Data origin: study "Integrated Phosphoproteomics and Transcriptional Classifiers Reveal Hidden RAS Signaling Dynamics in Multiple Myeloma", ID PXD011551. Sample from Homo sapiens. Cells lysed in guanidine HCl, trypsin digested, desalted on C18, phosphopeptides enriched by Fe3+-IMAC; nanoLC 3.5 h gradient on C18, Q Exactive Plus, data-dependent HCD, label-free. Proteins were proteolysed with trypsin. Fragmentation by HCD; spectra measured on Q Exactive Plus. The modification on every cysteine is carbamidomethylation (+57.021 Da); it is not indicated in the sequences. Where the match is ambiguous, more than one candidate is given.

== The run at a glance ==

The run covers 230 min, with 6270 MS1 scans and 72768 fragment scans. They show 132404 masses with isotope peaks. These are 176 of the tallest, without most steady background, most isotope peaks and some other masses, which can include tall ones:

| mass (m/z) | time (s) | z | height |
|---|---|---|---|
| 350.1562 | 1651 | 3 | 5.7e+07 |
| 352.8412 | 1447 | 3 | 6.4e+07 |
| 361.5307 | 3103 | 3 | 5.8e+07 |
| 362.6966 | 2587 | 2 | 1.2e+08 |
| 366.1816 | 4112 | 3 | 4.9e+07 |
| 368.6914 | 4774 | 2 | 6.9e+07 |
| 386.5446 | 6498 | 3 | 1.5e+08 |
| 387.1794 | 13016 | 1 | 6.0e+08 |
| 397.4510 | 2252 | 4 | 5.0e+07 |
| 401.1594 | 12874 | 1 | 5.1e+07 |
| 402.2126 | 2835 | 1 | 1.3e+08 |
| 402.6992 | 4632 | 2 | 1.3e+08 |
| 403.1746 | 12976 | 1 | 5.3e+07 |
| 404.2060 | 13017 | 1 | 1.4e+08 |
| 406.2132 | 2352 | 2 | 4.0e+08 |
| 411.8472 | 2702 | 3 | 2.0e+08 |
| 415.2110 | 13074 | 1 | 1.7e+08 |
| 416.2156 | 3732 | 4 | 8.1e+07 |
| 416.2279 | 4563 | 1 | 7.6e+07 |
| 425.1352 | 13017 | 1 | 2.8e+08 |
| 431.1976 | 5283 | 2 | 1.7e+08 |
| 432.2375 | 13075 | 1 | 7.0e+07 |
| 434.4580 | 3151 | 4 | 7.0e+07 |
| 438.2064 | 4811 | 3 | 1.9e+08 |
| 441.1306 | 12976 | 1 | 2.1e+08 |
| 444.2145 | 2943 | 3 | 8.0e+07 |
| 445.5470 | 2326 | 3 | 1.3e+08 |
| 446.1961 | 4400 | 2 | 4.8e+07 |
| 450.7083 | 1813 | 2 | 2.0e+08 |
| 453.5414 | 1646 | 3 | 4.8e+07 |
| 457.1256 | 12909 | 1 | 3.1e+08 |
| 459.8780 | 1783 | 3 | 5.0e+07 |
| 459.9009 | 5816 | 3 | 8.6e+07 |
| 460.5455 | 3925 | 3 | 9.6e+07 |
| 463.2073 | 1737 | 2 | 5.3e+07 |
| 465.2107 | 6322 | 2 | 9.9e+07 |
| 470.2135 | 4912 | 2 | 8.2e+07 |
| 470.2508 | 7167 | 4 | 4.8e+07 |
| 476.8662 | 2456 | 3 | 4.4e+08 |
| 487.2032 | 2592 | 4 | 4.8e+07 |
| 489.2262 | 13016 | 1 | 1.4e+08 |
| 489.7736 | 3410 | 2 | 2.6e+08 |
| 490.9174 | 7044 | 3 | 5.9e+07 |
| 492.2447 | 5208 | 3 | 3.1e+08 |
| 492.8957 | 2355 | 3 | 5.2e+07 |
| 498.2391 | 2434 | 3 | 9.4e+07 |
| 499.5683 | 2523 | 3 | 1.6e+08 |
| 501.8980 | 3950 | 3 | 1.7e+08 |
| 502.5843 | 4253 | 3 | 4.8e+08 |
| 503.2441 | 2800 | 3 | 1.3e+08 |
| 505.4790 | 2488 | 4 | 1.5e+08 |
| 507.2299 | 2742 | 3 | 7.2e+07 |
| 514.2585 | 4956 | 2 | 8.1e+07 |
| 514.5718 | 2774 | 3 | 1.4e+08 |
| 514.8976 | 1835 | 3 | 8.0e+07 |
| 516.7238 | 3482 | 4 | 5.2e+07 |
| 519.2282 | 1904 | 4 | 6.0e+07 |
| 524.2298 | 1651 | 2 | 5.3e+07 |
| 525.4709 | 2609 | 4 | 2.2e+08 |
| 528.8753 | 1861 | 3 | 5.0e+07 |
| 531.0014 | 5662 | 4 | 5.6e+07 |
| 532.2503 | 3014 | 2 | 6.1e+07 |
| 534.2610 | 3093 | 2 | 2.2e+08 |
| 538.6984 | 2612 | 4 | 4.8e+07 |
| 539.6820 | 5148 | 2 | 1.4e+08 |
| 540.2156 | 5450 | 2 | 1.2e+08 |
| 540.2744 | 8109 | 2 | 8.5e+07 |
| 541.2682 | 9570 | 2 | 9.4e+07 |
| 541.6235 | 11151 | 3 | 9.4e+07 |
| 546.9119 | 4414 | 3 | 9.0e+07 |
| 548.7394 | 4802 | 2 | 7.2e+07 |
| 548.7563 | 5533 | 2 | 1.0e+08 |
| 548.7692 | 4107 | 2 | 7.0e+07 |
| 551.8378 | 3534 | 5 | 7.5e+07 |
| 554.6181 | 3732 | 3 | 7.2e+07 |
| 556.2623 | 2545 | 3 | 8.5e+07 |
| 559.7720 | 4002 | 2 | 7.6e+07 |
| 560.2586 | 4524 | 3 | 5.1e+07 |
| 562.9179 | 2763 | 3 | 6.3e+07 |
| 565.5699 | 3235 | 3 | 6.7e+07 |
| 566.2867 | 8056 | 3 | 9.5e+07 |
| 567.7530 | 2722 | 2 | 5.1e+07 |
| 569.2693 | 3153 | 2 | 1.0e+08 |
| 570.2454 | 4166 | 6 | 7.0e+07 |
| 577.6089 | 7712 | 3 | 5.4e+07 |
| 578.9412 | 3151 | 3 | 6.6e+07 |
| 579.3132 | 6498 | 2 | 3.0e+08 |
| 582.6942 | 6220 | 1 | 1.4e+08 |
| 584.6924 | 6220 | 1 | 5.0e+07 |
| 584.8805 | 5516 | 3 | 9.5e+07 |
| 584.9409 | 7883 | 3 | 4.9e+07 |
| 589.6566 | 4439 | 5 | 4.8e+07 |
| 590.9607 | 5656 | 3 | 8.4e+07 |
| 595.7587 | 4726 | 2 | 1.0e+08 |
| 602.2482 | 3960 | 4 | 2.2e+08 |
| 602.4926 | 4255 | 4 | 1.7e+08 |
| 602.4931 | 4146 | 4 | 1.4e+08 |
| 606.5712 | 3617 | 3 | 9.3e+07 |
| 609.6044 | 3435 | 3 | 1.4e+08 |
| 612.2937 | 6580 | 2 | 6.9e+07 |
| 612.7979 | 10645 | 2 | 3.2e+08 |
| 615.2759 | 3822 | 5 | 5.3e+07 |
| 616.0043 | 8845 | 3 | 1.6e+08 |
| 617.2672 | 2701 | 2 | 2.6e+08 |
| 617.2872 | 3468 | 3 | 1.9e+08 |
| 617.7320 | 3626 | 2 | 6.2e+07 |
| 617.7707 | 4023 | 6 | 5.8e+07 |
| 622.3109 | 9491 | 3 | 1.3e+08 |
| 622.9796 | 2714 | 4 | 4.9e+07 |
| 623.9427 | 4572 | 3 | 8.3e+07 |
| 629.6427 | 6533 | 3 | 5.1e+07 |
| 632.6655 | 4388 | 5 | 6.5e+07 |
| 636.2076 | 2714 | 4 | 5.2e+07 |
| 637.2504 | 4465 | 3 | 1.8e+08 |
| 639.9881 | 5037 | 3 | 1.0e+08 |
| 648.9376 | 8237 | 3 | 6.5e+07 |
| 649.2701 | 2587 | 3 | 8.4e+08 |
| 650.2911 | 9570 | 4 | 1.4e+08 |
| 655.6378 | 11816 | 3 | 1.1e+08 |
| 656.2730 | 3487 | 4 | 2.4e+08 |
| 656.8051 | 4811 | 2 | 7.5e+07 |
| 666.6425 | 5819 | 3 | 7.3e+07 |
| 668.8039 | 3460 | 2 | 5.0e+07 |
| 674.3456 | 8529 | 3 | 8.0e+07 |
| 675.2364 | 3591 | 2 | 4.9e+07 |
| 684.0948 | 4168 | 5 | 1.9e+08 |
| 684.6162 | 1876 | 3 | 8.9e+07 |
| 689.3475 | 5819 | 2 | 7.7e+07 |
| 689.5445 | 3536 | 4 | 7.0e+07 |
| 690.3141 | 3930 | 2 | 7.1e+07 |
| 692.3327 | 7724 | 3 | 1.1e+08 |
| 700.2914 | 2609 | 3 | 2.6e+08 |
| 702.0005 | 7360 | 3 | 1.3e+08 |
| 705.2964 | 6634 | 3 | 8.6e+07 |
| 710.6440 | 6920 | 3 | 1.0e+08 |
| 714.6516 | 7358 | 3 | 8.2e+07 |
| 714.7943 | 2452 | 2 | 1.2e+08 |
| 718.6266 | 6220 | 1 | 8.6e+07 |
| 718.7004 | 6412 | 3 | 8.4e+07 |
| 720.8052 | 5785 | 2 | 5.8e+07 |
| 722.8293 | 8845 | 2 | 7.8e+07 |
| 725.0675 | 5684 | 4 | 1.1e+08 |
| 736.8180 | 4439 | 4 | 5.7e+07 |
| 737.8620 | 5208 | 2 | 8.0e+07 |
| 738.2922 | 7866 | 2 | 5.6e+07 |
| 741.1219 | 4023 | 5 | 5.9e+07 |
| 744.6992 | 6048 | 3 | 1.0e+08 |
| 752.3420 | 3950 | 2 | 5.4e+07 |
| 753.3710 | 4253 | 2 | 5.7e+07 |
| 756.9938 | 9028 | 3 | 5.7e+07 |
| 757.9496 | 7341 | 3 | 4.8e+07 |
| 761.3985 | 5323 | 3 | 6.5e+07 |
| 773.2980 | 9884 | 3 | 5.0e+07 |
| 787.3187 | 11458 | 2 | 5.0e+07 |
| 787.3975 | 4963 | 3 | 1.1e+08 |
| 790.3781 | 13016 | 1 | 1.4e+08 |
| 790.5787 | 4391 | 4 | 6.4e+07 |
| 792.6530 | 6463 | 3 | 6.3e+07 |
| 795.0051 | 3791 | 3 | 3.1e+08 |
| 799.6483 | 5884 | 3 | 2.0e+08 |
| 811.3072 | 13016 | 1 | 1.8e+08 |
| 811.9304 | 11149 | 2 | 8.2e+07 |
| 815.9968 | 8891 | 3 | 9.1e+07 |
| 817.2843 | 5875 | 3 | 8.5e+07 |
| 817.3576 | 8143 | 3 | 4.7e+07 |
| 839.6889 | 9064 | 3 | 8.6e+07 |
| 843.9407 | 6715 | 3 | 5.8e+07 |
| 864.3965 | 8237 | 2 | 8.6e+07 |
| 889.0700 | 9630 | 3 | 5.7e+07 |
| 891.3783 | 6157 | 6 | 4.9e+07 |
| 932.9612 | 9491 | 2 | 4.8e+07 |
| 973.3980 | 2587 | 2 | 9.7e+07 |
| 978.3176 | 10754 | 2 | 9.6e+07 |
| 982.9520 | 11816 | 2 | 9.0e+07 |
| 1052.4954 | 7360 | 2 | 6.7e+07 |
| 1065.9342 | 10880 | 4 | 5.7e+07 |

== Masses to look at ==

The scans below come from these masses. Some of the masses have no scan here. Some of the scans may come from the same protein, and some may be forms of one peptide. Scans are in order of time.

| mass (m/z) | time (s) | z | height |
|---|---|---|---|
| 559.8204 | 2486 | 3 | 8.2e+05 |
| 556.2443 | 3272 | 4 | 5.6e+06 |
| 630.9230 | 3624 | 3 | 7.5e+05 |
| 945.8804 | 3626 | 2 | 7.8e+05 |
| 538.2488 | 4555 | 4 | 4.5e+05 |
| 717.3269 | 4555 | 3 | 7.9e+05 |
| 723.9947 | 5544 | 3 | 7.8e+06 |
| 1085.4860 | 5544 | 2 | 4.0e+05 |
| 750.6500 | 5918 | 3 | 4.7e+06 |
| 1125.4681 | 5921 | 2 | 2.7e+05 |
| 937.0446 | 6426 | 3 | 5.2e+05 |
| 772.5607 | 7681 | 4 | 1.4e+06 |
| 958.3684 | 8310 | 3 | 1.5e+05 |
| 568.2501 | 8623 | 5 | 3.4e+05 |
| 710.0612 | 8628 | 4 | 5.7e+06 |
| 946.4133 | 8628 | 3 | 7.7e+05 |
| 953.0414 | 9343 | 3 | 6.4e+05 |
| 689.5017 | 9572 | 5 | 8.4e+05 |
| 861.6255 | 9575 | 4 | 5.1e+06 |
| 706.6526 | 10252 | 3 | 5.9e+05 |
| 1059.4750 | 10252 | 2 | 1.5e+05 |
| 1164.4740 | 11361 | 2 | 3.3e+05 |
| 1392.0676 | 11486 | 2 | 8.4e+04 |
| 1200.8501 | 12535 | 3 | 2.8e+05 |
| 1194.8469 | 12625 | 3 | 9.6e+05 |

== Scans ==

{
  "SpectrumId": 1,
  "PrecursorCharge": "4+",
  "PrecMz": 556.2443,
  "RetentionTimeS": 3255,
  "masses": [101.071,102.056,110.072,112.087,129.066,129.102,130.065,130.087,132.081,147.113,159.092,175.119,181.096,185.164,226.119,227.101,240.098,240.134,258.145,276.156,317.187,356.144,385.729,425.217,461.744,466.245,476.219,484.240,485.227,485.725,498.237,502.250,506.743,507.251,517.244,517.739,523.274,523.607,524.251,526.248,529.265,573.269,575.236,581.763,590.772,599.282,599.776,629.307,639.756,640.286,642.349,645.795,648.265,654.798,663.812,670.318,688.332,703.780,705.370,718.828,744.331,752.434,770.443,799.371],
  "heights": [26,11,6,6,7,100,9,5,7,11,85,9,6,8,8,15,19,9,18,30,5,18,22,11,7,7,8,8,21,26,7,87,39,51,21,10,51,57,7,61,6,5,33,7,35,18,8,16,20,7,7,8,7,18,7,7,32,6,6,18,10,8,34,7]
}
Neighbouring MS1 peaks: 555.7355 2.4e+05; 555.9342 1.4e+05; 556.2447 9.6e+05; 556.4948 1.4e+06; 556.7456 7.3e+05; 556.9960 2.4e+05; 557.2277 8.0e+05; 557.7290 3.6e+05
Peak identities:
147.113 y1 +K
276.156 y2 +E
502.250 y4 +PE
688.332 y5 +W
575.236 b10++
639.756 b11++ +E
703.780 b12++ +Q
129.102 y1-H2O
130.087 y1-NH3
258.145 y2-H2O
484.240 y4-H2O
485.227 y4-NH3
670.318 y5-H2O
799.371 y6-NH3
317.187 b6-H2O++
425.217 b8-H3PO4++
526.248 b10-H3PO4++
590.772 b11-H3PO4++
654.798 b12-H3PO4++
718.828 b13-H3PO4++
227.101 internal PE
356.144 internal PEE
101.071 imm. Q
102.056 imm. E
110.072 imm. H
112.087 imm. R-NH3
159.092 imm. W
Candidate: KRGHTAS[+79.9663]ESDEQQWPEEK - 40%; alternatively KRGHT[+79.9663]ASESDEQQWPEEK - 40%; alternatively KRGHTASES[+79.9663]DEQQWPEEK - 5%

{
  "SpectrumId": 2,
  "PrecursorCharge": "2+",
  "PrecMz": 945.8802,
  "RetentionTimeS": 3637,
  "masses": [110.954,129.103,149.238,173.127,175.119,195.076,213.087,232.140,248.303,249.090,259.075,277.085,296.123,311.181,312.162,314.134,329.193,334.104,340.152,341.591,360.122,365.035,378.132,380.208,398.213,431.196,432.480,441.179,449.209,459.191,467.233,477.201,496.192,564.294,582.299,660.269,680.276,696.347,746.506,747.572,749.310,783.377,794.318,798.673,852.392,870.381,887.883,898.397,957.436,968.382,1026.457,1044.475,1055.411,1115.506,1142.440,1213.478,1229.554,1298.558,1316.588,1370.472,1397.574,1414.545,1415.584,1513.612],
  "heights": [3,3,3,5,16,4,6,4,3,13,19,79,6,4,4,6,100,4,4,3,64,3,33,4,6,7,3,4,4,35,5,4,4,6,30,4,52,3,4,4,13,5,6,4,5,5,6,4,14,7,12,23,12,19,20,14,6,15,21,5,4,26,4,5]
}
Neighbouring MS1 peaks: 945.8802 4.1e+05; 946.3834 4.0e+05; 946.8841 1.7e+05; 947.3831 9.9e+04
Peak identities:
175.119 y1 +R
232.140 y2 +G
329.193 y3 +P
496.192 y4 +S[+79.9663]
680.276 y6 +PS
794.318 y7 +N
968.382 y9 +SS
1055.411 y10 +S
1142.440 y11 +S
1213.478 y12 +A
1414.545 y14 +SN
1513.612 y15 +V
277.085 b2 +M[+15.9949]E
378.132 b3 +T
477.201 b4 +V
749.310 b7 +SNA
311.181 y3-H2O
312.162 y3-NH3
398.213 y4-H3PO4
582.299 y6-H3PO4
696.347 y7-H3PO4
783.377 y8-H3PO4
957.436 y10-H3PO4
1044.475 y11-H3PO4
1115.506 y12-H3PO4
1229.554 y13-H3PO4
1316.588 y14-H3PO4
213.087 b2-CH4SO
259.075 b2-H2O
314.134 b3-CH4SO
360.122 b3-H2O
459.191 b4-H2O
660.269 b6-H2O
249.090 a2
449.209 a4
Candidate: M[+15.9949]ETVSNASSSSNPSS[+79.9663]PGR - 99%

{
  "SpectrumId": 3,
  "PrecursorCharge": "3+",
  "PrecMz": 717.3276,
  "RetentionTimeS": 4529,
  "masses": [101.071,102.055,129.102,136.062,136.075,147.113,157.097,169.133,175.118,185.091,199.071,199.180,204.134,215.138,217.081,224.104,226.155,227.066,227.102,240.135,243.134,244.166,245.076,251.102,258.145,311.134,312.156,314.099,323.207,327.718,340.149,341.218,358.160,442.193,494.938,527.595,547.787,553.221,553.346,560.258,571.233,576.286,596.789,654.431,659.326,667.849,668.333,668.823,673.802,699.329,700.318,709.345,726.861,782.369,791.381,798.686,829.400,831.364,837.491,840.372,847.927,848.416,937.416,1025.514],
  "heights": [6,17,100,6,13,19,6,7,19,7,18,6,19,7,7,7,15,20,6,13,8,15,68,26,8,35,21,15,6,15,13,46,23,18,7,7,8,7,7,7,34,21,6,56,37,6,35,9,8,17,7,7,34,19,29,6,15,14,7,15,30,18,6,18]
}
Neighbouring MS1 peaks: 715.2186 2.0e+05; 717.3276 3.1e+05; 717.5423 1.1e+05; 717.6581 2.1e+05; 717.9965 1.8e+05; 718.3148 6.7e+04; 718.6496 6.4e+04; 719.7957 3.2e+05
Peak identities:
147.113 y1 +K
204.134 y2 +G
654.431 y6
327.718 y6++
596.789 y10++
840.372 y14++
245.076 b2 +ED
358.160 b3 +I
129.102 y1-H2O
837.491 y8-H3PO4
726.861 y13-H3PO4++
791.381 y14-H3PO4++
831.364 y14-H2O++
847.927 y15-H3PO4++
227.066 b2-H2O
340.149 b3-H2O
102.055 a1
217.081 a2
323.207 internal PPK
101.071 imm. Q
Candidate: EDILENEDEQNS[+79.9663]PPKKGK - 99%

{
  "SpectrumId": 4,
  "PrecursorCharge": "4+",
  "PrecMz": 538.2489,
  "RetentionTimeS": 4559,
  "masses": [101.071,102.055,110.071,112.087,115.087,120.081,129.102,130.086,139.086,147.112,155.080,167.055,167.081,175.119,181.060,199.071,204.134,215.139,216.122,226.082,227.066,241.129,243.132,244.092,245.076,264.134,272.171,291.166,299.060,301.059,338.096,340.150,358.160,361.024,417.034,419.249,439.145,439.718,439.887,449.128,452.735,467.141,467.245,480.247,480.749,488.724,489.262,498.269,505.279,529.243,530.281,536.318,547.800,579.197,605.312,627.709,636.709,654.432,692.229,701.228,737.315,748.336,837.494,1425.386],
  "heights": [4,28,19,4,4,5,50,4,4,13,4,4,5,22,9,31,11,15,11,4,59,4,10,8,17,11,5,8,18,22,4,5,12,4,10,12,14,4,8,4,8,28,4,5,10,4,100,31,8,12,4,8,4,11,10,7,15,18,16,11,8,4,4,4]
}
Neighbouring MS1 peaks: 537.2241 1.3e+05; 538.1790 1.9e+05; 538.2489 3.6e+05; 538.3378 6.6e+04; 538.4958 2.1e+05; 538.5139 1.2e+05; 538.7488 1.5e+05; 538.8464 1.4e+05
The same neutral mass as scan 3, at another charge. Recurring here: that scan's b2, b3, y1, y2 and y6.
Peak identities:
147.112 y1 +K
204.134 y2 +G
654.432 y6
245.076 b2 +ED
358.160 b3 +I
129.102 y1-H2O
130.086 y1-NH3
837.494 y8-H3PO4
419.249 y8-H3PO4++
547.800 y10-H3PO4++
605.312 y11-H3PO4++
227.066 b2-H2O
340.150 b3-H2O
102.055 a1
101.071 imm. Q
Candidate: EDILENEDEQNS[+79.9663]PPKKGK - 90%

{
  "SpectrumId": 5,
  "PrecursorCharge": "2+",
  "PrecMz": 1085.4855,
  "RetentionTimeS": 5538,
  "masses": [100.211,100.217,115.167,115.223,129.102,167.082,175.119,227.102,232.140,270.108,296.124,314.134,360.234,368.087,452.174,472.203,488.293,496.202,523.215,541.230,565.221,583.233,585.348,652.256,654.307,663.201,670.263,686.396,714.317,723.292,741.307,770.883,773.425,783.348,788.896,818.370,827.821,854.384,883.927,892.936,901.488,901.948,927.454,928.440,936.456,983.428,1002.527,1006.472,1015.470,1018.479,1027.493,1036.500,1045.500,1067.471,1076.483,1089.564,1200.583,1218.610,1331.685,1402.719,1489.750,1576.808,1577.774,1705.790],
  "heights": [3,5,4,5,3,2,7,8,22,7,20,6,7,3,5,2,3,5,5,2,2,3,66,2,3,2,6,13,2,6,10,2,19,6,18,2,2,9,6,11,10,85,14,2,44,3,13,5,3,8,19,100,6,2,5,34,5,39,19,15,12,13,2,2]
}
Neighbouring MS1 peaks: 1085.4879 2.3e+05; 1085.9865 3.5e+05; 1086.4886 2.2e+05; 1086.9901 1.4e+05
Peak identities:
175.119 y1 +R
232.140 y2 +G
360.234 y3 +K
488.293 y4 +Q
585.348 y5 +P
686.396 y6 +T
773.425 y7 +S
901.488 y8 +Q
1002.527 y9 +T
1089.564 y10 +S
1218.610 y11 +E
1331.685 y12 +I
1402.719 y13 +A
1489.750 y14 +S
1576.808 y15 +S
788.896 y15++
901.948 y17++ +PE
368.087 b3 +AES[+79.9663]
1200.583 y11-H2O
892.936 y17-H2O++
936.456 y18-H3PO4++
270.108 b3-H3PO4
496.202 b5-H3PO4
583.233 b6-H3PO4
663.201 b6-H2O
670.263 b7-H3PO4
741.307 b8-H3PO4
854.384 b9-H3PO4
983.428 b10-H3PO4
1036.500 precursor-H3PO4++
1076.483 precursor-H2O++
227.102 internal PE
296.124 internal PES-H2O
314.134 internal PES
472.203 internal PESSA
Candidate: AES[+79.9663]PESSAIESTQSTPQKGR - 99%

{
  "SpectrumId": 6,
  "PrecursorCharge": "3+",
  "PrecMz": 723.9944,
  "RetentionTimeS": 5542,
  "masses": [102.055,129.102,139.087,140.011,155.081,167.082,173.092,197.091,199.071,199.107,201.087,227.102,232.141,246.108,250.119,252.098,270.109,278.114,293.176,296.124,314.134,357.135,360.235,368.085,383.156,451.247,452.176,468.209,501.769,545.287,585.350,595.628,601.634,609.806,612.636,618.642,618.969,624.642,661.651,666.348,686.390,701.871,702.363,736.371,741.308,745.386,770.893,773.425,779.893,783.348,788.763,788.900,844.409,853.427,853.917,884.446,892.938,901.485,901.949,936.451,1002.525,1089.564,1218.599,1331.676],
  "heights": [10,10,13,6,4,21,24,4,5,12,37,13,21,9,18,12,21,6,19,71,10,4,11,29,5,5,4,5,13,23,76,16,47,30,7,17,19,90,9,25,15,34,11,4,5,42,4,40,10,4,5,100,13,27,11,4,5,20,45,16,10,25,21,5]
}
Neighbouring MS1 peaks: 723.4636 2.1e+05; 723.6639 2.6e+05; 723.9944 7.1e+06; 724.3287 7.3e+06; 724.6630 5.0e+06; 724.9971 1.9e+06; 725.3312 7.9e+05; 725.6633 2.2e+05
Same neutral mass as scan 5, in a different charge state and at about the same time. Recurring here: scan 5's y7, y8, y9, y10, y11, y12, y15++ and y17++.
Peak identities:
232.141 y2 +GR
360.235 y3 +K
585.350 y5 +PQ
293.176 y5++
686.390 y6 +T
773.425 y7 +S
901.485 y8 +Q
451.247 y8++
1002.525 y9 +T
501.769 y9++
1089.564 y10 +S
545.287 y10++
1218.599 y11 +E
609.806 y11++
1331.676 y12 +I
666.348 y12++
701.871 y13++ +A
745.386 y14++ +S
788.900 y15++ +S
853.427 y16++ +E
901.949 y17++ +P
601.634 y17+++
201.087 b2 +AE
368.085 b3 +S[+79.9663]
884.446 y8-NH3
736.371 y14-H2O++
779.893 y15-H2O++
844.409 y16-H2O++
892.938 y17-H2O++
936.451 y18-H3PO4++
270.109 b3-H3PO4
741.308 b8-H3PO4
173.092 a2
199.107 internal TP
227.102 internal PE
246.108 internal SSA
296.124 internal PES-H2O
314.134 internal PES
102.055 imm. E
Candidate: AES[+79.9663]PESSAIESTQSTPQKGR - 99%

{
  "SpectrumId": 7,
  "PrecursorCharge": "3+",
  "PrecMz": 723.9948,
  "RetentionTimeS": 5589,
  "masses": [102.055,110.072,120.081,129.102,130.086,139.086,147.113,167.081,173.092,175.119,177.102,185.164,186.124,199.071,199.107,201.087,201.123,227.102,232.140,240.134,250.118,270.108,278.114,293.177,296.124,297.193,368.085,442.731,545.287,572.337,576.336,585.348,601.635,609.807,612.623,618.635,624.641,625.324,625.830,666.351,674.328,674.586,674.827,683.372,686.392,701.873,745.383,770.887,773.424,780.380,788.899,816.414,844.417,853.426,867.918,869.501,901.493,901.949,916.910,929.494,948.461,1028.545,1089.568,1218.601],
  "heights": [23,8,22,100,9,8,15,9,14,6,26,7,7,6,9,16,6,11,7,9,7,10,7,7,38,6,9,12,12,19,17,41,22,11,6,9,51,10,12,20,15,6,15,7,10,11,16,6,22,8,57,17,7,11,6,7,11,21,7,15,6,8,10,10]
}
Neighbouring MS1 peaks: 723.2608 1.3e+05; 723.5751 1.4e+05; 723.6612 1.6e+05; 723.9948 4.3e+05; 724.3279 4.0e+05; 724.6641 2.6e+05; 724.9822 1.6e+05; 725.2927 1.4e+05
The same precursor as scan 6. Recurring here: that scan's y11++, y12++, y13++, y14++, y15++, y16++, y17++ and y17+++.
Peak identities:
175.119 y1 +R
232.140 y2 +G
585.348 y5 +PQK
293.177 y5++
686.392 y6 +T
773.424 y7 +S
901.493 y8 +Q
1089.568 y10 +ST
545.287 y10++
1218.601 y11 +E
609.807 y11++
666.351 y12++ +I
701.873 y13++ +A
745.383 y14++ +S
788.899 y15++ +S
853.426 y16++ +E
901.949 y17++ +P
601.635 y17+++
201.087 b2 +AE
368.085 b3 +S[+79.9663]
442.731 y8-NH3++
780.380 y15-NH3++
844.417 y16-H2O++
270.108 b3-H3PO4
173.092 a2
102.055 imm. E
Candidate: AES[+79.9663]PESSAIESTQSTPQKGR - 99%

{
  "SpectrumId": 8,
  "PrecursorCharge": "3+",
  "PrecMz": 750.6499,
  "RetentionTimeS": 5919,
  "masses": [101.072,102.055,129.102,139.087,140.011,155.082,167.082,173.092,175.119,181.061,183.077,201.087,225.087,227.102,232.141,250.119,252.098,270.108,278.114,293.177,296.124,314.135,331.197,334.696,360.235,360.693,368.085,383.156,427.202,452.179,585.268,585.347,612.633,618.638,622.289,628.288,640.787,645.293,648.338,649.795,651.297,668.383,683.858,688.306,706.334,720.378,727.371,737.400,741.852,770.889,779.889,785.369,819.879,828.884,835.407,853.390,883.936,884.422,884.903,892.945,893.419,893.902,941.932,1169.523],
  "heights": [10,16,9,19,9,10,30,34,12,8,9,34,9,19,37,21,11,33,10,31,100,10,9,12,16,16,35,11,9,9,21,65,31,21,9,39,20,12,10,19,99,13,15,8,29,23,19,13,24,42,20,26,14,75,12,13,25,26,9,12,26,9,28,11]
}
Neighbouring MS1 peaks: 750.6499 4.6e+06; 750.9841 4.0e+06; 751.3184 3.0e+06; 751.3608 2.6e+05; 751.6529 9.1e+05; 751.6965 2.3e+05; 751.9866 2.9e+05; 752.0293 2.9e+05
Against scan 7, the neutral mass is about 79.97 Da heavier. The peaks in common include scan 7's b2, b3, y1, y2, y5 and y5++. Moved by the same mass, divided by the ion's charge: scan 7's y7 to 853.390, y10 to 1169.523, y10++ to 585.268, y11++ to 649.795, y12++ to 706.334.
Peak identities:
175.119 y1 +R
232.141 y2 +G
360.235 y3 +K
585.347 y5 +PQ
293.177 y5++
853.390 y7 +ST[+79.9663]
427.202 y7++
1169.523 y10 +STQ
585.268 y10++
649.795 y11++ +E
706.334 y12++ +I
741.852 y13++ +A
785.369 y14++ +S
828.884 y15++ +S
941.932 y17++ +PE
628.288 y17+++
201.087 b2 +AE
368.085 b3 +S[+79.9663]
668.383 y6-H3PO4
334.696 y6-H3PO4++
640.787 y11-H2O++
779.889 y15-H3PO4++
819.879 y15-H2O++
892.945 y17-H3PO4++
183.077 b2-H2O
270.108 b3-H3PO4
173.092 a2
227.102 internal PE
296.124 internal PES-H2O
314.135 internal PES
101.072 imm. Q
102.055 imm. E
Candidate: AES[+79.9663]PESSAIESTQST[+79.9663]PQKGR - 95%

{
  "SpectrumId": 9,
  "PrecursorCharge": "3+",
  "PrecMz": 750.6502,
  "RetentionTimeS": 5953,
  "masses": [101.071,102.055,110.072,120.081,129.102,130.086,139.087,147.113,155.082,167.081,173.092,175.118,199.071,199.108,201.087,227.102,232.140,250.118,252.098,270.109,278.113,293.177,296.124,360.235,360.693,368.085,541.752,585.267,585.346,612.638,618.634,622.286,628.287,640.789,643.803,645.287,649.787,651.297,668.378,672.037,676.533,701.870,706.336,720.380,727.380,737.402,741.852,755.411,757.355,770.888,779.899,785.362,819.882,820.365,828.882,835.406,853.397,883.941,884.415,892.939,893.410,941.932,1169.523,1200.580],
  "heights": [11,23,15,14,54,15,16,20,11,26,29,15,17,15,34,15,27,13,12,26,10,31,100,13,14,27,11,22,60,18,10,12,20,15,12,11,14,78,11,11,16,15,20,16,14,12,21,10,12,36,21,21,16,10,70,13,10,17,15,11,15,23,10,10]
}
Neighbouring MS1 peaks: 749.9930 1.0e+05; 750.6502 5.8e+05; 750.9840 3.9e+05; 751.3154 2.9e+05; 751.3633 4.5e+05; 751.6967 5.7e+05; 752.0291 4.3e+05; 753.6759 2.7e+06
Same precursor as scan 8. Shared peaks include scan 8's y10++, y11++, y12++, y13++, y14++, y15++, y17++ and y17+++.
Peak identities:
175.118 y1 +R
232.140 y2 +G
360.235 y3 +K
585.346 y5 +PQ
293.177 y5++
853.397 y7 +ST[+79.9663]
541.752 y9++ +TQ
1169.523 y10 +S
585.267 y10++
649.787 y11++ +E
706.336 y12++ +I
741.852 y13++ +A
785.362 y14++ +S
828.882 y15++ +S
893.410 y16++ +E
941.932 y17++ +P
628.287 y17+++
201.087 b2 +AE
368.085 b3 +S[+79.9663]
668.378 y6-H3PO4
755.411 y7-H3PO4
1200.580 y11-H3PO4
640.789 y11-H2O++
779.899 y15-H3PO4++
819.882 y15-H2O++
820.365 y15-NH3++
892.939 y17-H3PO4++
270.109 b3-H3PO4
173.092 a2
199.108 internal PE-CO
227.102 internal PE
101.071 imm. Q
102.055 imm. E
Candidate: AES[+79.9663]PESSAIESTQST[+79.9663]PQKGR - 80%; alternatively AES[+79.9663]PESSAIESTQS[+79.9663]TPQKGR - 15%

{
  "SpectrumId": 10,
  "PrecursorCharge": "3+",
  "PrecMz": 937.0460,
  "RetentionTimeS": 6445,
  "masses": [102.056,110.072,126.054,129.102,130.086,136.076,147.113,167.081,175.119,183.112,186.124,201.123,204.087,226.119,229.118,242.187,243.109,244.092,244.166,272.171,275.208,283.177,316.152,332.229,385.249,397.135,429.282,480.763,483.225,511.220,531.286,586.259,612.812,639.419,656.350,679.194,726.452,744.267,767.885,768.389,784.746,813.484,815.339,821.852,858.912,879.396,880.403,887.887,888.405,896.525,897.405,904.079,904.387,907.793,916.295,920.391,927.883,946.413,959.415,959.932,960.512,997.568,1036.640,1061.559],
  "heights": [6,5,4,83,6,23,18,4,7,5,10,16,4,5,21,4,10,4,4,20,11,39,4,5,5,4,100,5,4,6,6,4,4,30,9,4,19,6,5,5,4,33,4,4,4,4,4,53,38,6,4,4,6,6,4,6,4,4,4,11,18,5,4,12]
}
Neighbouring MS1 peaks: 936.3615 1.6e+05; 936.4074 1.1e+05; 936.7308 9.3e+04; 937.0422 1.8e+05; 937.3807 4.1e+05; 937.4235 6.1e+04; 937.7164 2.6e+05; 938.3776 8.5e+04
Peak identities:
147.113 y1 +K
275.208 y2 +K
332.229 y3 +G
429.282 y4 +P
639.419 y6 +PL
726.452 y7 +S
813.484 y8 +S
960.512 y9 +M[+15.9949]
480.763 y9++
1061.559 y10 +T
531.286 y10++
612.812 y11++ +Y
229.118 b2 +LD
316.152 b3 +S
129.102 y1-H2O
130.086 y1-NH3
896.525 y9-CH4SO
997.568 y10-CH4SO
959.932 y17-NH3++
744.267 b13-H3PO4++
784.746 b13-NH3++
916.295 b15-H2O++
201.123 a2
904.387 precursor-H3PO4+++
186.124 internal GK
244.092 internal EN
283.177 internal PGK
102.056 imm. E
110.072 imm. H
136.076 imm. Y
Candidate: LDSS[+79.9663]EM[+15.9949]DHSENEDYTM[+15.9949]SSPLPGKK - 50%; alternatively LDSSEM[+15.9949]DHS[+79.9663]ENEDYTM[+15.9949]SSPLPGKK - 40%; alternatively LDS[+79.9663]SEM[+15.9949]DHSENEDYTM[+15.9949]SSPLPGKK - 5%

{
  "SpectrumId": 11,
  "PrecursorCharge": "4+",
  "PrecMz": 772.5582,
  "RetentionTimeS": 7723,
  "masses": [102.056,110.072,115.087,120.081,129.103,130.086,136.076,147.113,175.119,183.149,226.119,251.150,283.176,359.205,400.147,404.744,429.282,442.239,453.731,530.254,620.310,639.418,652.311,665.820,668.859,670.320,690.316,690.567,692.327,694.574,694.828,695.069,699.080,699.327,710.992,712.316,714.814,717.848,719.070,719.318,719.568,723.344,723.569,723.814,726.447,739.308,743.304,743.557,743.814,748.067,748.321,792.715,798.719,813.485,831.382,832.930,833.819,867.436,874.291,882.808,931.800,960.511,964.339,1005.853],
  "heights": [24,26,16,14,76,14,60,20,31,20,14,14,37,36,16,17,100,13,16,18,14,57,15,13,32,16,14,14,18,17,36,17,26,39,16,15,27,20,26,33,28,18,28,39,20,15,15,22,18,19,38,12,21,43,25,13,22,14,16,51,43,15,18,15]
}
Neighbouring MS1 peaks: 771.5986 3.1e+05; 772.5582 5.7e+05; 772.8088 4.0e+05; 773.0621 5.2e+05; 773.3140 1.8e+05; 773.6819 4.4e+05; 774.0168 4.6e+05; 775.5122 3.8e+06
Peak identities:
147.113 y1 +K
429.282 y4 +PGK
639.418 y6 +PL
726.447 y7 +S
813.485 y8 +S
960.511 y9 +M[+15.9949]
670.320 y12++ +DYT
442.239 b4
874.291 b14++
931.800 b15++ +D
129.103 y1-H2O
130.086 y1-NH3
882.808 b15-H3PO4++
964.339 b16-H3PO4++
283.176 internal PGK
102.056 imm. E
110.072 imm. H
136.076 imm. Y
Candidate: GRLDSS[+79.9663]EMDHS[+79.9663]ENEDYTM[+15.9949]SSPLPGKK with an M+1 precursor - 30%; alternatively GRLDS[+79.9663]S[+79.9663]EMDHSENEDYTM[+15.9949]SSPLPGKK with an M+1 precursor - 30%; alternatively GRLDS[+79.9663]SEMDHS[+79.9663]ENEDYTM[+15.9949]SSPLPGKK with an M+1 precursor - 30%

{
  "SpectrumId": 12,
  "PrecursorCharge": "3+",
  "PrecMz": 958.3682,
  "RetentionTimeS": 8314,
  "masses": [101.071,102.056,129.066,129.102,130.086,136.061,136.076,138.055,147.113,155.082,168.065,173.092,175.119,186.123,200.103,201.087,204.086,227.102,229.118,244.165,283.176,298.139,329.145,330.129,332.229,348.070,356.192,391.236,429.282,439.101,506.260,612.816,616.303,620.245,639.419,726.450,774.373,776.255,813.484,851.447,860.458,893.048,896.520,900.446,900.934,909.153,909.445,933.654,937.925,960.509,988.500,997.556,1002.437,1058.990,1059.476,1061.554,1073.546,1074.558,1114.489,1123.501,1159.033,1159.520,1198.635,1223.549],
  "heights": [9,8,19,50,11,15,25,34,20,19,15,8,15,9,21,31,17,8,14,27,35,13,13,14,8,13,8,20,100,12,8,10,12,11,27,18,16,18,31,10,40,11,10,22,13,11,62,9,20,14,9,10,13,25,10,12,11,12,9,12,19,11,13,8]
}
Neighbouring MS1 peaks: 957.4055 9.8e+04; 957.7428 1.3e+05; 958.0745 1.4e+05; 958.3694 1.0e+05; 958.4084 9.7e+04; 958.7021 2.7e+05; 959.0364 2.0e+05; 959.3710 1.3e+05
Peak identities:
147.113 y1 +K
332.229 y3 +GK
429.282 y4 +P
639.419 y6 +PL
726.450 y7 +S
813.484 y8 +S
960.509 y9 +M[+15.9949]
1061.554 y10 +T
612.816 y11++ +Y
229.118 b2 +LD
129.102 y1-H2O
130.086 y1-NH3
896.520 y9-CH4SO
298.139 b3-H3PO4
776.255 b13-H3PO4++
283.176 internal PGK
102.056 imm. E
136.076 imm. Y
Candidate: LDS[+79.9663]SEMDHS[+79.9663]ENEDYTM[+15.9949]SSPLPGKK - 40%; alternatively LDS[+79.9663]S[+79.9663]EMDHSENEDYTM[+15.9949]SSPLPGKK - 35%; alternatively LDSS[+79.9663]EMDHS[+79.9663]ENEDYTM[+15.9949]SSPLPGKK - 10%

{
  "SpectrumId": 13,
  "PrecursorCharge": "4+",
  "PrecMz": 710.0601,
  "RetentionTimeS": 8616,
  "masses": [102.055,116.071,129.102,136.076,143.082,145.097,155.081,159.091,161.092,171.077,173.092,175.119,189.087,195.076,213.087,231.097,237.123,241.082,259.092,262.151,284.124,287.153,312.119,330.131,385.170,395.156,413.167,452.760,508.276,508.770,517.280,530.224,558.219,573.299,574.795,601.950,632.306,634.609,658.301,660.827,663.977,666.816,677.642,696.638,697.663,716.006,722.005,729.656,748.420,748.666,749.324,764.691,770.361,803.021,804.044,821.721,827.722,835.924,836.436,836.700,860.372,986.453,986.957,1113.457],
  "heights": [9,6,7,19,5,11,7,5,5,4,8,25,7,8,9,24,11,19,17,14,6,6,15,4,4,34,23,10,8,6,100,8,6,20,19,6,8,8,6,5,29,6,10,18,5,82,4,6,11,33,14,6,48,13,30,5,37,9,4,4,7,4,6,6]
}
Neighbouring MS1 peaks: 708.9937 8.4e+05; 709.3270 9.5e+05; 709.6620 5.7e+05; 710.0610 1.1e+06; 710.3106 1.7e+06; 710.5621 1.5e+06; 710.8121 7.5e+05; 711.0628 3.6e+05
Peak identities:
175.119 y1 +R
452.760 y8++
517.280 y9++ +E
574.795 y10++ +D
632.306 y11++ +D
634.609 y16+++
696.638 y17+++ +W
729.656 y18+++ +V
748.666 y19+++ +G
803.021 y20+++ +Y
836.700 y21+++ +T
259.092 b2 +EE
330.131 b3 +A
508.276 y9-H2O++
508.770 y9-NH3++
666.816 y12-H3PO4++
241.082 b2-H2O
312.119 b3-H2O
413.167 b4-H2O
102.055 a1
231.097 a2
145.097 internal AT-CO
155.081 internal AT-H2O
173.092 internal AT
136.076 imm. Y
159.091 imm. W
Candidate: EEATYGVWAERDS[+79.9663]DDERPSFGGKR - 80%; alternatively EEATY[+79.9663]GVWAERDSDDERPSFGGKR - 10%; alternatively EEAT[+79.9663]YGVWAERDSDDERPSFGGKR - 10%

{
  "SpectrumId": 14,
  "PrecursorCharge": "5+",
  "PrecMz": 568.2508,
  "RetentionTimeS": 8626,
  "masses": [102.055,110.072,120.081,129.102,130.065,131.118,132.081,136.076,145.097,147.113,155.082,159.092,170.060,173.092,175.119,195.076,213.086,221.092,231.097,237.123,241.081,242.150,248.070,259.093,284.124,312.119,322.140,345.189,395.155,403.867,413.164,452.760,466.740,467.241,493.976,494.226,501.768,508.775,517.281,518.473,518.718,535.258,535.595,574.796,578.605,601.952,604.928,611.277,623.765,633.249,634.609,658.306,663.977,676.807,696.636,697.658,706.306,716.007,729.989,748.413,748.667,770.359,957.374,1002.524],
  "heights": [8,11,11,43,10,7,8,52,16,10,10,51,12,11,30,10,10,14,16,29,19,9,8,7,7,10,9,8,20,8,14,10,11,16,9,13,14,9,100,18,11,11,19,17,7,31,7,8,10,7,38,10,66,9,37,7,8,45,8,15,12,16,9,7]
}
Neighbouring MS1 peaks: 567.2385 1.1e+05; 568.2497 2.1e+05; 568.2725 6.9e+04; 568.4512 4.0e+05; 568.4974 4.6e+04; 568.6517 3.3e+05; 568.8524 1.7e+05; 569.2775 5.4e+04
Peak identities:
175.119 y1 +R
748.413 y7
452.760 y8++ +R
517.281 y9++ +E
345.189 y9+++
574.796 y10++ +D
259.093 b2 +EE
241.081 b2-H2O
312.119 b3-H2O
413.164 b4-H3PO4
633.249 b6-H3PO4
102.055 a1
231.097 a2
120.081 imm. F
136.076 imm. Y
159.092 imm. W
Candidate: EEAT[+79.9663]YGVWAERDSDDERPSFGGKR - 50%; alternatively EEATYGVWAERDS[+79.9663]DDERPSFGGKR - 25%; alternatively EEATY[+79.9663]GVWAERDSDDERPSFGGKR - 15%

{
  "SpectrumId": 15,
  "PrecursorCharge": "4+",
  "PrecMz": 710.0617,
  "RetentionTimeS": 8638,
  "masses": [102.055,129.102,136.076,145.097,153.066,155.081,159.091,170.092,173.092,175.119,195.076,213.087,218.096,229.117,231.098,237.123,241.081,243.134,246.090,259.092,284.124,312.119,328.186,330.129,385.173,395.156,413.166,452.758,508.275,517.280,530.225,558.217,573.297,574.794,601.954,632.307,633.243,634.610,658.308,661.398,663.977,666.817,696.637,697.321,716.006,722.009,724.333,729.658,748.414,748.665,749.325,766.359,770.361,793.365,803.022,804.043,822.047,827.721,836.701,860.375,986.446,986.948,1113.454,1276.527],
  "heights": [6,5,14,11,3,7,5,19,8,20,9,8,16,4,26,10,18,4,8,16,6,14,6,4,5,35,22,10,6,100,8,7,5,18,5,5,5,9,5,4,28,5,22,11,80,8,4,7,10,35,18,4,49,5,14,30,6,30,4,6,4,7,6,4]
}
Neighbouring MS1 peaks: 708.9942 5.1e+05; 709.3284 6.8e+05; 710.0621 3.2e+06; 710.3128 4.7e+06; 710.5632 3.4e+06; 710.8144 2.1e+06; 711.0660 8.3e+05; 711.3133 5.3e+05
Peak identities:
175.119 y1 +R
748.414 y7
452.758 y8++ +R
517.280 y9++ +E
574.794 y10++ +D
632.307 y11++ +D
634.610 y16+++
696.637 y17+++ +W
729.658 y18+++ +V
748.665 y19+++ +G
803.022 y20+++ +Y
836.701 y21+++ +T
860.375 y22+++ +A
259.092 b2 +EE
330.129 b3 +A
508.275 y9-H2O++
666.817 y12-H3PO4++
724.333 y13-H3PO4++
241.081 b2-H2O
312.119 b3-H2O
413.166 b4-H2O
102.055 a1
231.098 a2
145.097 internal AT-CO
155.081 internal AT-H2O
173.092 internal AT
136.076 imm. Y
159.091 imm. W
Candidate: EEATYGVWAERDS[+79.9663]DDERPSFGGKR - 98%

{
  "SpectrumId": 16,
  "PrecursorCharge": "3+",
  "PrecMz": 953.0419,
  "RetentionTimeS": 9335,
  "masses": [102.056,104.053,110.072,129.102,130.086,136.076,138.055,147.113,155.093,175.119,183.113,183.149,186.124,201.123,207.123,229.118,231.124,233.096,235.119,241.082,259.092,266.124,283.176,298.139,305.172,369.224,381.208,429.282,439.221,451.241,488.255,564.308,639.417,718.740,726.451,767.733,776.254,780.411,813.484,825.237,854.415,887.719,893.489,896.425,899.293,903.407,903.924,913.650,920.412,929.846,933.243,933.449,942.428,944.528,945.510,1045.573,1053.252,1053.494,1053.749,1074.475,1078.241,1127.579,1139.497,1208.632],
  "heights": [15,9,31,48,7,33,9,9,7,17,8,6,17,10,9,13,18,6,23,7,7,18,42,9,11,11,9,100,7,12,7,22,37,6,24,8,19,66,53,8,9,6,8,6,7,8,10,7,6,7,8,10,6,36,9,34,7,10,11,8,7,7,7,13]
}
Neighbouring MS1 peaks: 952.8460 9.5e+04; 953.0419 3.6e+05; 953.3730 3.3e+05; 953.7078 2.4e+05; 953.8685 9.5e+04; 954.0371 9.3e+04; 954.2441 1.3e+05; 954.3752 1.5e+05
Peak identities:
147.113 y1 +K
429.282 y4 +PGK
639.417 y6 +PL
726.451 y7 +S
813.484 y8 +S
944.528 y9 +M
1045.573 y10 +T
1208.632 y11 +Y
229.118 b2 +LD
767.733 b12++
825.237 b13++ +D
129.102 y1-H2O
130.086 y1-NH3
1074.475 y19-H3PO4++
298.139 b3-H3PO4
718.740 b12-H3PO4++
776.254 b13-H3PO4++
201.123 a2
186.124 internal GK
233.096 internal TM
283.176 internal PGK
102.056 imm. E
104.053 imm. M
110.072 imm. H
136.076 imm. Y
Candidate: LDS[+79.9663]SEMDHS[+79.9663]ENEDYTMSSPLPGKK - 55%; alternatively LDSS[+79.9663]EMDHS[+79.9663]ENEDYTMSSPLPGKK - 30%; alternatively LDS[+79.9663]S[+79.9663]EMDHSENEDYTMSSPLPGKK - 10%

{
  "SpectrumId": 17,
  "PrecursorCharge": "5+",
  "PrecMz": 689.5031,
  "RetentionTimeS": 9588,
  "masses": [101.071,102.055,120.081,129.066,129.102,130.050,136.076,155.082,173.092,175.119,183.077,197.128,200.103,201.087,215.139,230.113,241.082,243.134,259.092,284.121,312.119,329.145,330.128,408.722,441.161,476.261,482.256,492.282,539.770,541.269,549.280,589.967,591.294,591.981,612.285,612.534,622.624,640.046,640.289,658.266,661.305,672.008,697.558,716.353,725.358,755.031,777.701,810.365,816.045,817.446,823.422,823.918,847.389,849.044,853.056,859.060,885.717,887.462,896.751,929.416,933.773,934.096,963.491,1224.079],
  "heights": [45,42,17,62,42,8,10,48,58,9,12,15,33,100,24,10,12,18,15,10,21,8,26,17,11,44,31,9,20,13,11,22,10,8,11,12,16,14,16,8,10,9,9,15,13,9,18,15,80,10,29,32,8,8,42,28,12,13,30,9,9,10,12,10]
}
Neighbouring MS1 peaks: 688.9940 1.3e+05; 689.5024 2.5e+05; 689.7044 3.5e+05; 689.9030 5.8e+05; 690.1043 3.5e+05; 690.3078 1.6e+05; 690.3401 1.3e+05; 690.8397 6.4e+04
Peak identities:
175.119 y1 +R
476.261 y4 +FGP
591.294 y5 +D
408.722 y7++ +PK
482.256 y8++ +F
539.770 y9++ +D
661.305 y11++ +QD
725.358 y12++ +K
823.422 y14++ +PV
549.280 y14+++
887.462 y15++ +K
591.981 y15+++
716.353 y18+++ +DEE
810.365 y20+++ +S[+79.9663]D
929.416 y23+++ +LED
129.066 b2 +GA
200.103 b3 +A
329.145 b4 +E
658.266 b7 +EAE
101.071 a2
312.119 internal AEE-H2O
330.128 internal AEE
102.055 imm. E
120.081 imm. F
823.918 y14++ 13C
Candidate: GAAEEAELEDS[+79.9663]DDEEKPVKQDDFPKDFGPR - 99%

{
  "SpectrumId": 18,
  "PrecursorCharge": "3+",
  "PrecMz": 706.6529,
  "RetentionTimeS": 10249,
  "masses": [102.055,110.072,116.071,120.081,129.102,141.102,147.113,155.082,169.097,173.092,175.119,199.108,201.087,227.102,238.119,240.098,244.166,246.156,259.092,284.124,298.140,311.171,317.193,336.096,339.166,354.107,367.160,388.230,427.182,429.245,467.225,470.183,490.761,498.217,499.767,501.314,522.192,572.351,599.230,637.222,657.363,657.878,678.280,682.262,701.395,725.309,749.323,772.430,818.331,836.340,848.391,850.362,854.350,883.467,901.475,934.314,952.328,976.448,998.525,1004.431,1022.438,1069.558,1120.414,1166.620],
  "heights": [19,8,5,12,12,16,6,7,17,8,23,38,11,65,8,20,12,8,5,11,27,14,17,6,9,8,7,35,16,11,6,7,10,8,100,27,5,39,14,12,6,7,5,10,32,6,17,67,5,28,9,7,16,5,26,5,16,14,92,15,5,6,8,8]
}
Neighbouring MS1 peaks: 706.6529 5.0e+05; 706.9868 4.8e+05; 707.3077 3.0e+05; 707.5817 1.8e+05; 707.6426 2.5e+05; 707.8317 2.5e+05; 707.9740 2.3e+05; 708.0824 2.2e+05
Peak identities:
175.119 y1 +R
246.156 y2 +A
317.193 y3 +A
388.230 y4 +A
501.314 y5 +L
572.351 y6 +A
701.395 y7 +E
772.430 y8 +A
901.475 y9 +E
998.525 y10 +P
499.767 y10++
1069.558 y11 +A
1166.620 y12 +P
173.092 b2 +AT
354.107 b3 +T[+79.9663]
522.192 b5 +PA
637.222 b6 +D
952.328 b9 +GEE
1120.414 b11 +PA
883.467 y9-H2O
490.761 y10-H2O++
155.082 b2-H2O
336.096 b3-H2O
725.309 b8-H3PO4
854.350 b9-H3PO4
934.314 b9-H2O
1022.438 b11-H3PO4
141.102 internal PA-CO
169.097 internal PA
199.108 internal EP-CO
201.087 internal EA
227.102 internal EP
259.092 internal EE
284.124 internal PAD
298.140 internal EPA
427.182 internal EEPA
498.217 internal PEAEA
599.230 internal PADGEE
102.055 imm. E
Candidate: ATT[+79.9663]PADGEEPAPEAEALAAAR - 95%

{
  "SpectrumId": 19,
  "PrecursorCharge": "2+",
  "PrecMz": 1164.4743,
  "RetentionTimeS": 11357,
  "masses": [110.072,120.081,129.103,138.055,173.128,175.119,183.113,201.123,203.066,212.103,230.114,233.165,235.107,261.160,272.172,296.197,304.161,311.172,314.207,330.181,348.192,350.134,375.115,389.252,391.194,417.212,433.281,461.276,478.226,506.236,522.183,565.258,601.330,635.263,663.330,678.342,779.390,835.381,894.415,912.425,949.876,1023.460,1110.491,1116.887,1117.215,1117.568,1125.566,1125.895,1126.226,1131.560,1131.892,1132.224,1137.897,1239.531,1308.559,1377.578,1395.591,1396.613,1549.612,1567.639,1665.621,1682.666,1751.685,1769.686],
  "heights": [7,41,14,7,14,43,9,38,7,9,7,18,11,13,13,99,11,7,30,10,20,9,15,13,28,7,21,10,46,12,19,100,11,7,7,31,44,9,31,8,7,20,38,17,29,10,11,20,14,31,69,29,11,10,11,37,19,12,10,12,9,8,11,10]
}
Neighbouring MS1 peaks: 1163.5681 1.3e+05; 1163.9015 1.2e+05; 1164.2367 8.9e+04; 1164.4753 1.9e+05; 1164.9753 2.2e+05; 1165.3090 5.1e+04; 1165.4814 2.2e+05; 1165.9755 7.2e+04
Peak identities:
175.119 y1 +R
304.161 y2 +E
391.194 y3 +S
478.226 y4 +S
565.258 y5 +S
678.342 y6 +L
779.390 y7 +T
894.415 y8 +D
1023.460 y9 +E
1110.491 y10 +S
1239.531 y11 +E
1665.621 y15
201.123 b2 +LS
314.207 b3 +L
461.276 b4 +F
663.330 b6 +SD
835.381 b8 +GD
1308.559 y12-H3PO4
1395.591 y13-H3PO4
1567.639 y15-H3PO4
1682.666 y16-H3PO4
1769.686 y17-H3PO4
183.113 b2-H2O
296.197 b3-H2O
173.128 a2
433.281 a4
203.066 internal SD
233.165 internal LF-CO
235.107 internal FS
261.160 internal LF
330.181 internal SLF-H2O
348.192 internal SLF
350.134 internal FSD
375.115 internal SDGD
120.081 imm. F
Candidate: LSLFSDGDSS[+79.9663]ESEDTLSSSER - 75%; alternatively LSLFSDGDS[+79.9663]SESEDTLSSSER - 20%

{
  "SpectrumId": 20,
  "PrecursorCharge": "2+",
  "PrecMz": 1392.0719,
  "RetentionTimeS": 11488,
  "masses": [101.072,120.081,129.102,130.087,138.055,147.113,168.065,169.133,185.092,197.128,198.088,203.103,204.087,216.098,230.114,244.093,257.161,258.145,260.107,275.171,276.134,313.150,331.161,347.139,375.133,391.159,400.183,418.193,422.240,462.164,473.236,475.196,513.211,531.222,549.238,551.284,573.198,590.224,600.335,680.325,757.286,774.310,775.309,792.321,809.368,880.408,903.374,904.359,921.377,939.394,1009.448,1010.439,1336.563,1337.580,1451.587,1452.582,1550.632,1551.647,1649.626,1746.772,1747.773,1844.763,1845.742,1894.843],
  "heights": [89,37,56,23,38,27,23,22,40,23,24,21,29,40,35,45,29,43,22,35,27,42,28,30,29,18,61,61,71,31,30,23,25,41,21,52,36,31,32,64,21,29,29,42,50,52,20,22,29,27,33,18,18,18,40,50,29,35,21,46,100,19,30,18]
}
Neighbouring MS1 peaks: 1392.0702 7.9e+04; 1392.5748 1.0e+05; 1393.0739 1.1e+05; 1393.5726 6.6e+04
Peak identities:
147.113 y1 +K
275.171 y2 +Q
422.240 y3 +F
551.284 y4 +E
680.325 y5 +E
809.368 y6 +E
880.408 y7 +A
1009.448 y8 +E
1844.763 y15
203.103 b2 +TT
331.161 b3 +Q
418.193 b4 +S
549.238 b5 +M
792.321 b7 +QD
939.394 b8 +F
129.102 y1-H2O
130.087 y1-NH3
257.161 y2-H2O
258.145 y2-NH3
1336.563 y11-H3PO4
1451.587 y12-H3PO4
1746.772 y15-H3PO4
185.092 b2-H2O
313.150 b3-H2O
400.183 b4-H2O
531.222 b5-H2O
774.310 b7-H2O
921.377 b8-H2O
169.133 internal PV-CO
197.128 internal PV
198.088 internal QS-H2O
216.098 internal QS
230.114 internal TQ
244.093 internal QD
260.107 internal MQ
276.134 internal FQ
347.139 internal QSM
375.133 internal MQD
391.159 internal QDF
462.164 internal SMQD
475.196 internal QSMQ
101.072 imm. Q
120.081 imm. F
1452.582 y12-H3PO4 13C
Candidate: TTQSMQDFPVVDS[+79.9663]EEEAEEEFQK - 99%

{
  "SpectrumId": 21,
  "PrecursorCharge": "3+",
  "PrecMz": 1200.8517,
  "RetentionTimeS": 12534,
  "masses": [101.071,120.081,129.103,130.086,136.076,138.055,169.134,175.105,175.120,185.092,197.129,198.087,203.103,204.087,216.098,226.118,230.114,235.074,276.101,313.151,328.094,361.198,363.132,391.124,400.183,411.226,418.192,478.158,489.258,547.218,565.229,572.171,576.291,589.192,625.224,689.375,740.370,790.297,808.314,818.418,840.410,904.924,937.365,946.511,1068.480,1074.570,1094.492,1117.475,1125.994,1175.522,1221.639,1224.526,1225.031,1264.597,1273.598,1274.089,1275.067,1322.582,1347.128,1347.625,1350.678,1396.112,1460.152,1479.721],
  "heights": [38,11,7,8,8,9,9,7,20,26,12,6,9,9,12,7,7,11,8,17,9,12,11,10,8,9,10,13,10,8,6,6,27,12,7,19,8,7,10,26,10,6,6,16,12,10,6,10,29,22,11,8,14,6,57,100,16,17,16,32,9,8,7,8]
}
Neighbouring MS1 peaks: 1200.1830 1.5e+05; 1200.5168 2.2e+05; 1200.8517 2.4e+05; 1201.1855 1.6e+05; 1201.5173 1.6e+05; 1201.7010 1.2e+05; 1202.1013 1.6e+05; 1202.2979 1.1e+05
Peak identities:
175.120 y1 +R
361.198 y2 +W
489.258 y3 +Q
576.291 y4 +S
689.375 y5 +L
818.418 y6 +E
946.511 y7 +K
1074.570 y8 +Q
1221.639 y9 +F
1350.678 y10 +E
1479.721 y11 +E
740.370 y11++
840.410 y13++ +AE
904.924 y14++ +E
1117.475 y17++ +S[+79.9663]EE
1224.526 y19++ +VD
1322.582 y21++ +PV
1396.112 y22++ +F
203.103 b2 +TT
418.192 b4 +QS
565.229 b5 +M[+15.9949]
808.314 b7 +QD
1068.480 y17-H3PO4++
1125.994 y18-H3PO4++
1175.522 y19-H3PO4++
1273.598 y21-H3PO4++
1347.128 y22-H3PO4++
185.092 b2-H2O
313.151 b3-H2O
400.183 b4-H2O
547.218 b5-H2O
790.297 b7-H2O
937.365 b8-H2O
175.105 a2
169.134 internal PV-CO
197.129 internal PV
198.087 internal QS-H2O
216.098 internal QS
230.114 internal TQ
235.074 internal SM[+15.9949]
276.101 internal M[+15.9949]Q
363.132 internal QSM[+15.9949]
411.226 internal PVVD
478.158 internal SM[+15.9949]QD
101.071 imm. Q
120.081 imm. F
1225.031 y19++ 13C
1274.089 y21-H3PO4++ 13C
1347.625 y22-H3PO4++ 13C
Candidate: TTQSM[+15.9949]QDFPVVDS[+79.9663]EEEAEEEFQKELSQWR with an M+2 precursor - 99%

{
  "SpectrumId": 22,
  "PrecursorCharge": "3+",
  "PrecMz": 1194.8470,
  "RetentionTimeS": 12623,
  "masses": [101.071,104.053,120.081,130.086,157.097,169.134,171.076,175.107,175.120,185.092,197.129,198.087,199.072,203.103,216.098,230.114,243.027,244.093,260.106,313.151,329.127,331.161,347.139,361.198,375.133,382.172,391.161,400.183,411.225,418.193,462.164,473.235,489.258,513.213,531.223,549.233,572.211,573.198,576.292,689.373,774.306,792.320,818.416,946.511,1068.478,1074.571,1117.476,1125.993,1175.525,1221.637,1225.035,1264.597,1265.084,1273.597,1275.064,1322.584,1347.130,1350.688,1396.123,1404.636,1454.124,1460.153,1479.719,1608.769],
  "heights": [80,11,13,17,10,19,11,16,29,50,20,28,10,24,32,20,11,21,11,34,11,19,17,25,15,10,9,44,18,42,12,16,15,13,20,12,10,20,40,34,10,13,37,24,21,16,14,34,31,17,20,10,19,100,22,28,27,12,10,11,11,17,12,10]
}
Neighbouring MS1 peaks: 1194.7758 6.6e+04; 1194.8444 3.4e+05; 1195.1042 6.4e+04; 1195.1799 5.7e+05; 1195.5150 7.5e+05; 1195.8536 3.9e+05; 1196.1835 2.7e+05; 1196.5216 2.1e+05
Against scan 20, the neutral mass is about 799.39 Da heavier. The peaks in common include that scan's b2, b3, b4, b5 and b7. Moved by the same mass: scan 20's y1 to 946.511 (y7 here), y2 to 1074.571 (y8 here), y3 to 1221.637 (y9 here), y4 to 1350.688 (y10 here), y5 to 1479.719 (y11 here).
Peak identities:
175.120 y1 +R
361.198 y2 +W
489.258 y3 +Q
576.292 y4 +S
689.373 y5 +L
818.416 y6 +E
946.511 y7 +K
1074.571 y8 +Q
1221.637 y9 +F
1350.688 y10 +E
1479.719 y11 +E
1608.769 y12 +E
1117.476 y17++
1322.584 y21++
1396.123 y22++ +F
203.103 b2 +TT
331.161 b3 +Q
418.193 b4 +S
549.233 b5 +M
792.320 b7 +QD
1068.478 y17-H3PO4++
1125.993 y18-H3PO4++
1175.525 y19-H3PO4++
1273.597 y21-H3PO4++
1347.130 y22-H3PO4++
1404.636 y23-H3PO4++
185.092 b2-H2O
313.151 b3-H2O
400.183 b4-H2O
531.223 b5-H2O
774.306 b7-H2O
175.107 a2
169.134 internal PV-CO
197.129 internal PV
198.087 internal QS-H2O
216.098 internal QS
230.114 internal TQ
244.093 internal QD
260.106 internal MQ
329.127 internal QSM-H2O
347.139 internal QSM
375.133 internal MQD
391.161 internal QDF
411.225 internal PVVD
462.164 internal SMQD
101.071 imm. Q
104.053 imm. M
120.081 imm. F
Candidate: TTQSMQDFPVVDS[+79.9663]EEEAEEEFQKELSQWR - 99%

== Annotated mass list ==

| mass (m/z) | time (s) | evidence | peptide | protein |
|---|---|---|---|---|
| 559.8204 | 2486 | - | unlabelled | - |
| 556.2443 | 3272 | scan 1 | KRGHTAS[+79.9663]ESDEQQWPEEK (site uncertain) | PDS5B |
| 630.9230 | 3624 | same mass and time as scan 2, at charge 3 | M[+15.9949]ETVSNASSSSNPSS[+79.9663]PGR | PDS5B |
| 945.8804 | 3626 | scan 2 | M[+15.9949]ETVSNASSSSNPSS[+79.9663]PGR | PDS5B |
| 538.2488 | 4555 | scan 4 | EDILENEDEQNS[+79.9663]PPKKGK | PDS5B |
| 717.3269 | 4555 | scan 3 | EDILENEDEQNS[+79.9663]PPKKGK | PDS5B |
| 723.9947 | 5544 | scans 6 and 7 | AES[+79.9663]PESSAIESTQSTPQKGR | PDS5B |
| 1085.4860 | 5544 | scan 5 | AES[+79.9663]PESSAIESTQSTPQKGR | PDS5B |
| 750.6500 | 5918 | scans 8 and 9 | AES[+79.9663]PESSAIESTQST[+79.9663]PQKGR | PDS5B |
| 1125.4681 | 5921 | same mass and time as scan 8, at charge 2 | AES[+79.9663]PESSAIESTQST[+79.9663]PQKGR | PDS5B |
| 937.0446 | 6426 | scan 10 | LDSS[+79.9663]EM[+15.9949]DHSENEDYTM[+15.9949]SSPLPGKK (site uncertain) | PDS5B |
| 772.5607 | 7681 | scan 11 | GRLDSS[+79.9663]EMDHS[+79.9663]ENEDYTM[+15.9949]SSPLPGKK with an M+1 precursor (site uncertain) | PDS5B |
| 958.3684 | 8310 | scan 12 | LDS[+79.9663]SEMDHS[+79.9663]ENEDYTM[+15.9949]SSPLPGKK (site uncertain) | PDS5B |
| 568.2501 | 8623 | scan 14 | EEAT[+79.9663]YGVWAERDSDDERPSFGGKR (site uncertain) | TFIP11 |
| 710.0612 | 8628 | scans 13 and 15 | EEATYGVWAERDS[+79.9663]DDERPSFGGKR | TFIP11 |
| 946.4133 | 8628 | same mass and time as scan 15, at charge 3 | EEATYGVWAERDS[+79.9663]DDERPSFGGKR | TFIP11 |
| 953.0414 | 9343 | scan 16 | LDS[+79.9663]SEMDHS[+79.9663]ENEDYTMSSPLPGKK (site uncertain) | PDS5B |
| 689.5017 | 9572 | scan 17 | GAAEEAELEDS[+79.9663]DDEEKPVKQDDFPKDFGPR | TFIP11 |
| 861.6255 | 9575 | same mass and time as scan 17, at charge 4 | GAAEEAELEDS[+79.9663]DDEEKPVKQDDFPKDFGPR | TFIP11 |
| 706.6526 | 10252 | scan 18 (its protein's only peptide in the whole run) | ATT[+79.9663]PADGEEPAPEAEALAAAR | TP53RK (rests on one peptide) |
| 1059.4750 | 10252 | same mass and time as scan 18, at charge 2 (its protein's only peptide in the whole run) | ATT[+79.9663]PADGEEPAPEAEALAAAR | TP53RK (rests on one peptide) |
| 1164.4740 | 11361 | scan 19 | LSLFSDGDSS[+79.9663]ESEDTLSSSER (site uncertain) | VRK3 |
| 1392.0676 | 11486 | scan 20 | TTQSMQDFPVVDS[+79.9663]EEEAEEEFQK | TFIP11 |
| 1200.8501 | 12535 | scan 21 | TTQSM[+15.9949]QDFPVVDS[+79.9663]EEEAEEEFQKELSQWR with an M+2 precursor | TFIP11 |
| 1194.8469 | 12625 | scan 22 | TTQSMQDFPVVDS[+79.9663]EEEAEEEFQKELSQWR | TFIP11 |

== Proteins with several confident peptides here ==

- Scans 1, 2, 3, 4, 5, 6, 7, 8, 9, 10, 11, 12 and 16: 6 peptides of Sister chromatid cohesion protein PDS5 homolog B (PDS5B, Q9NTI5). These scans cover residues 1152-1169, 1172-1197, 1251-1268, 1272-1289 and 1356-1375 of its 1447 residues.
- Scans 13, 14, 15, 17, 20, 21 and 22: 4 peptides of Tuftelin-interacting protein 11 (TFIP11, Q9UBB9). These scans cover residues 47-70, 88-117 and 198-226 of its 837 residues.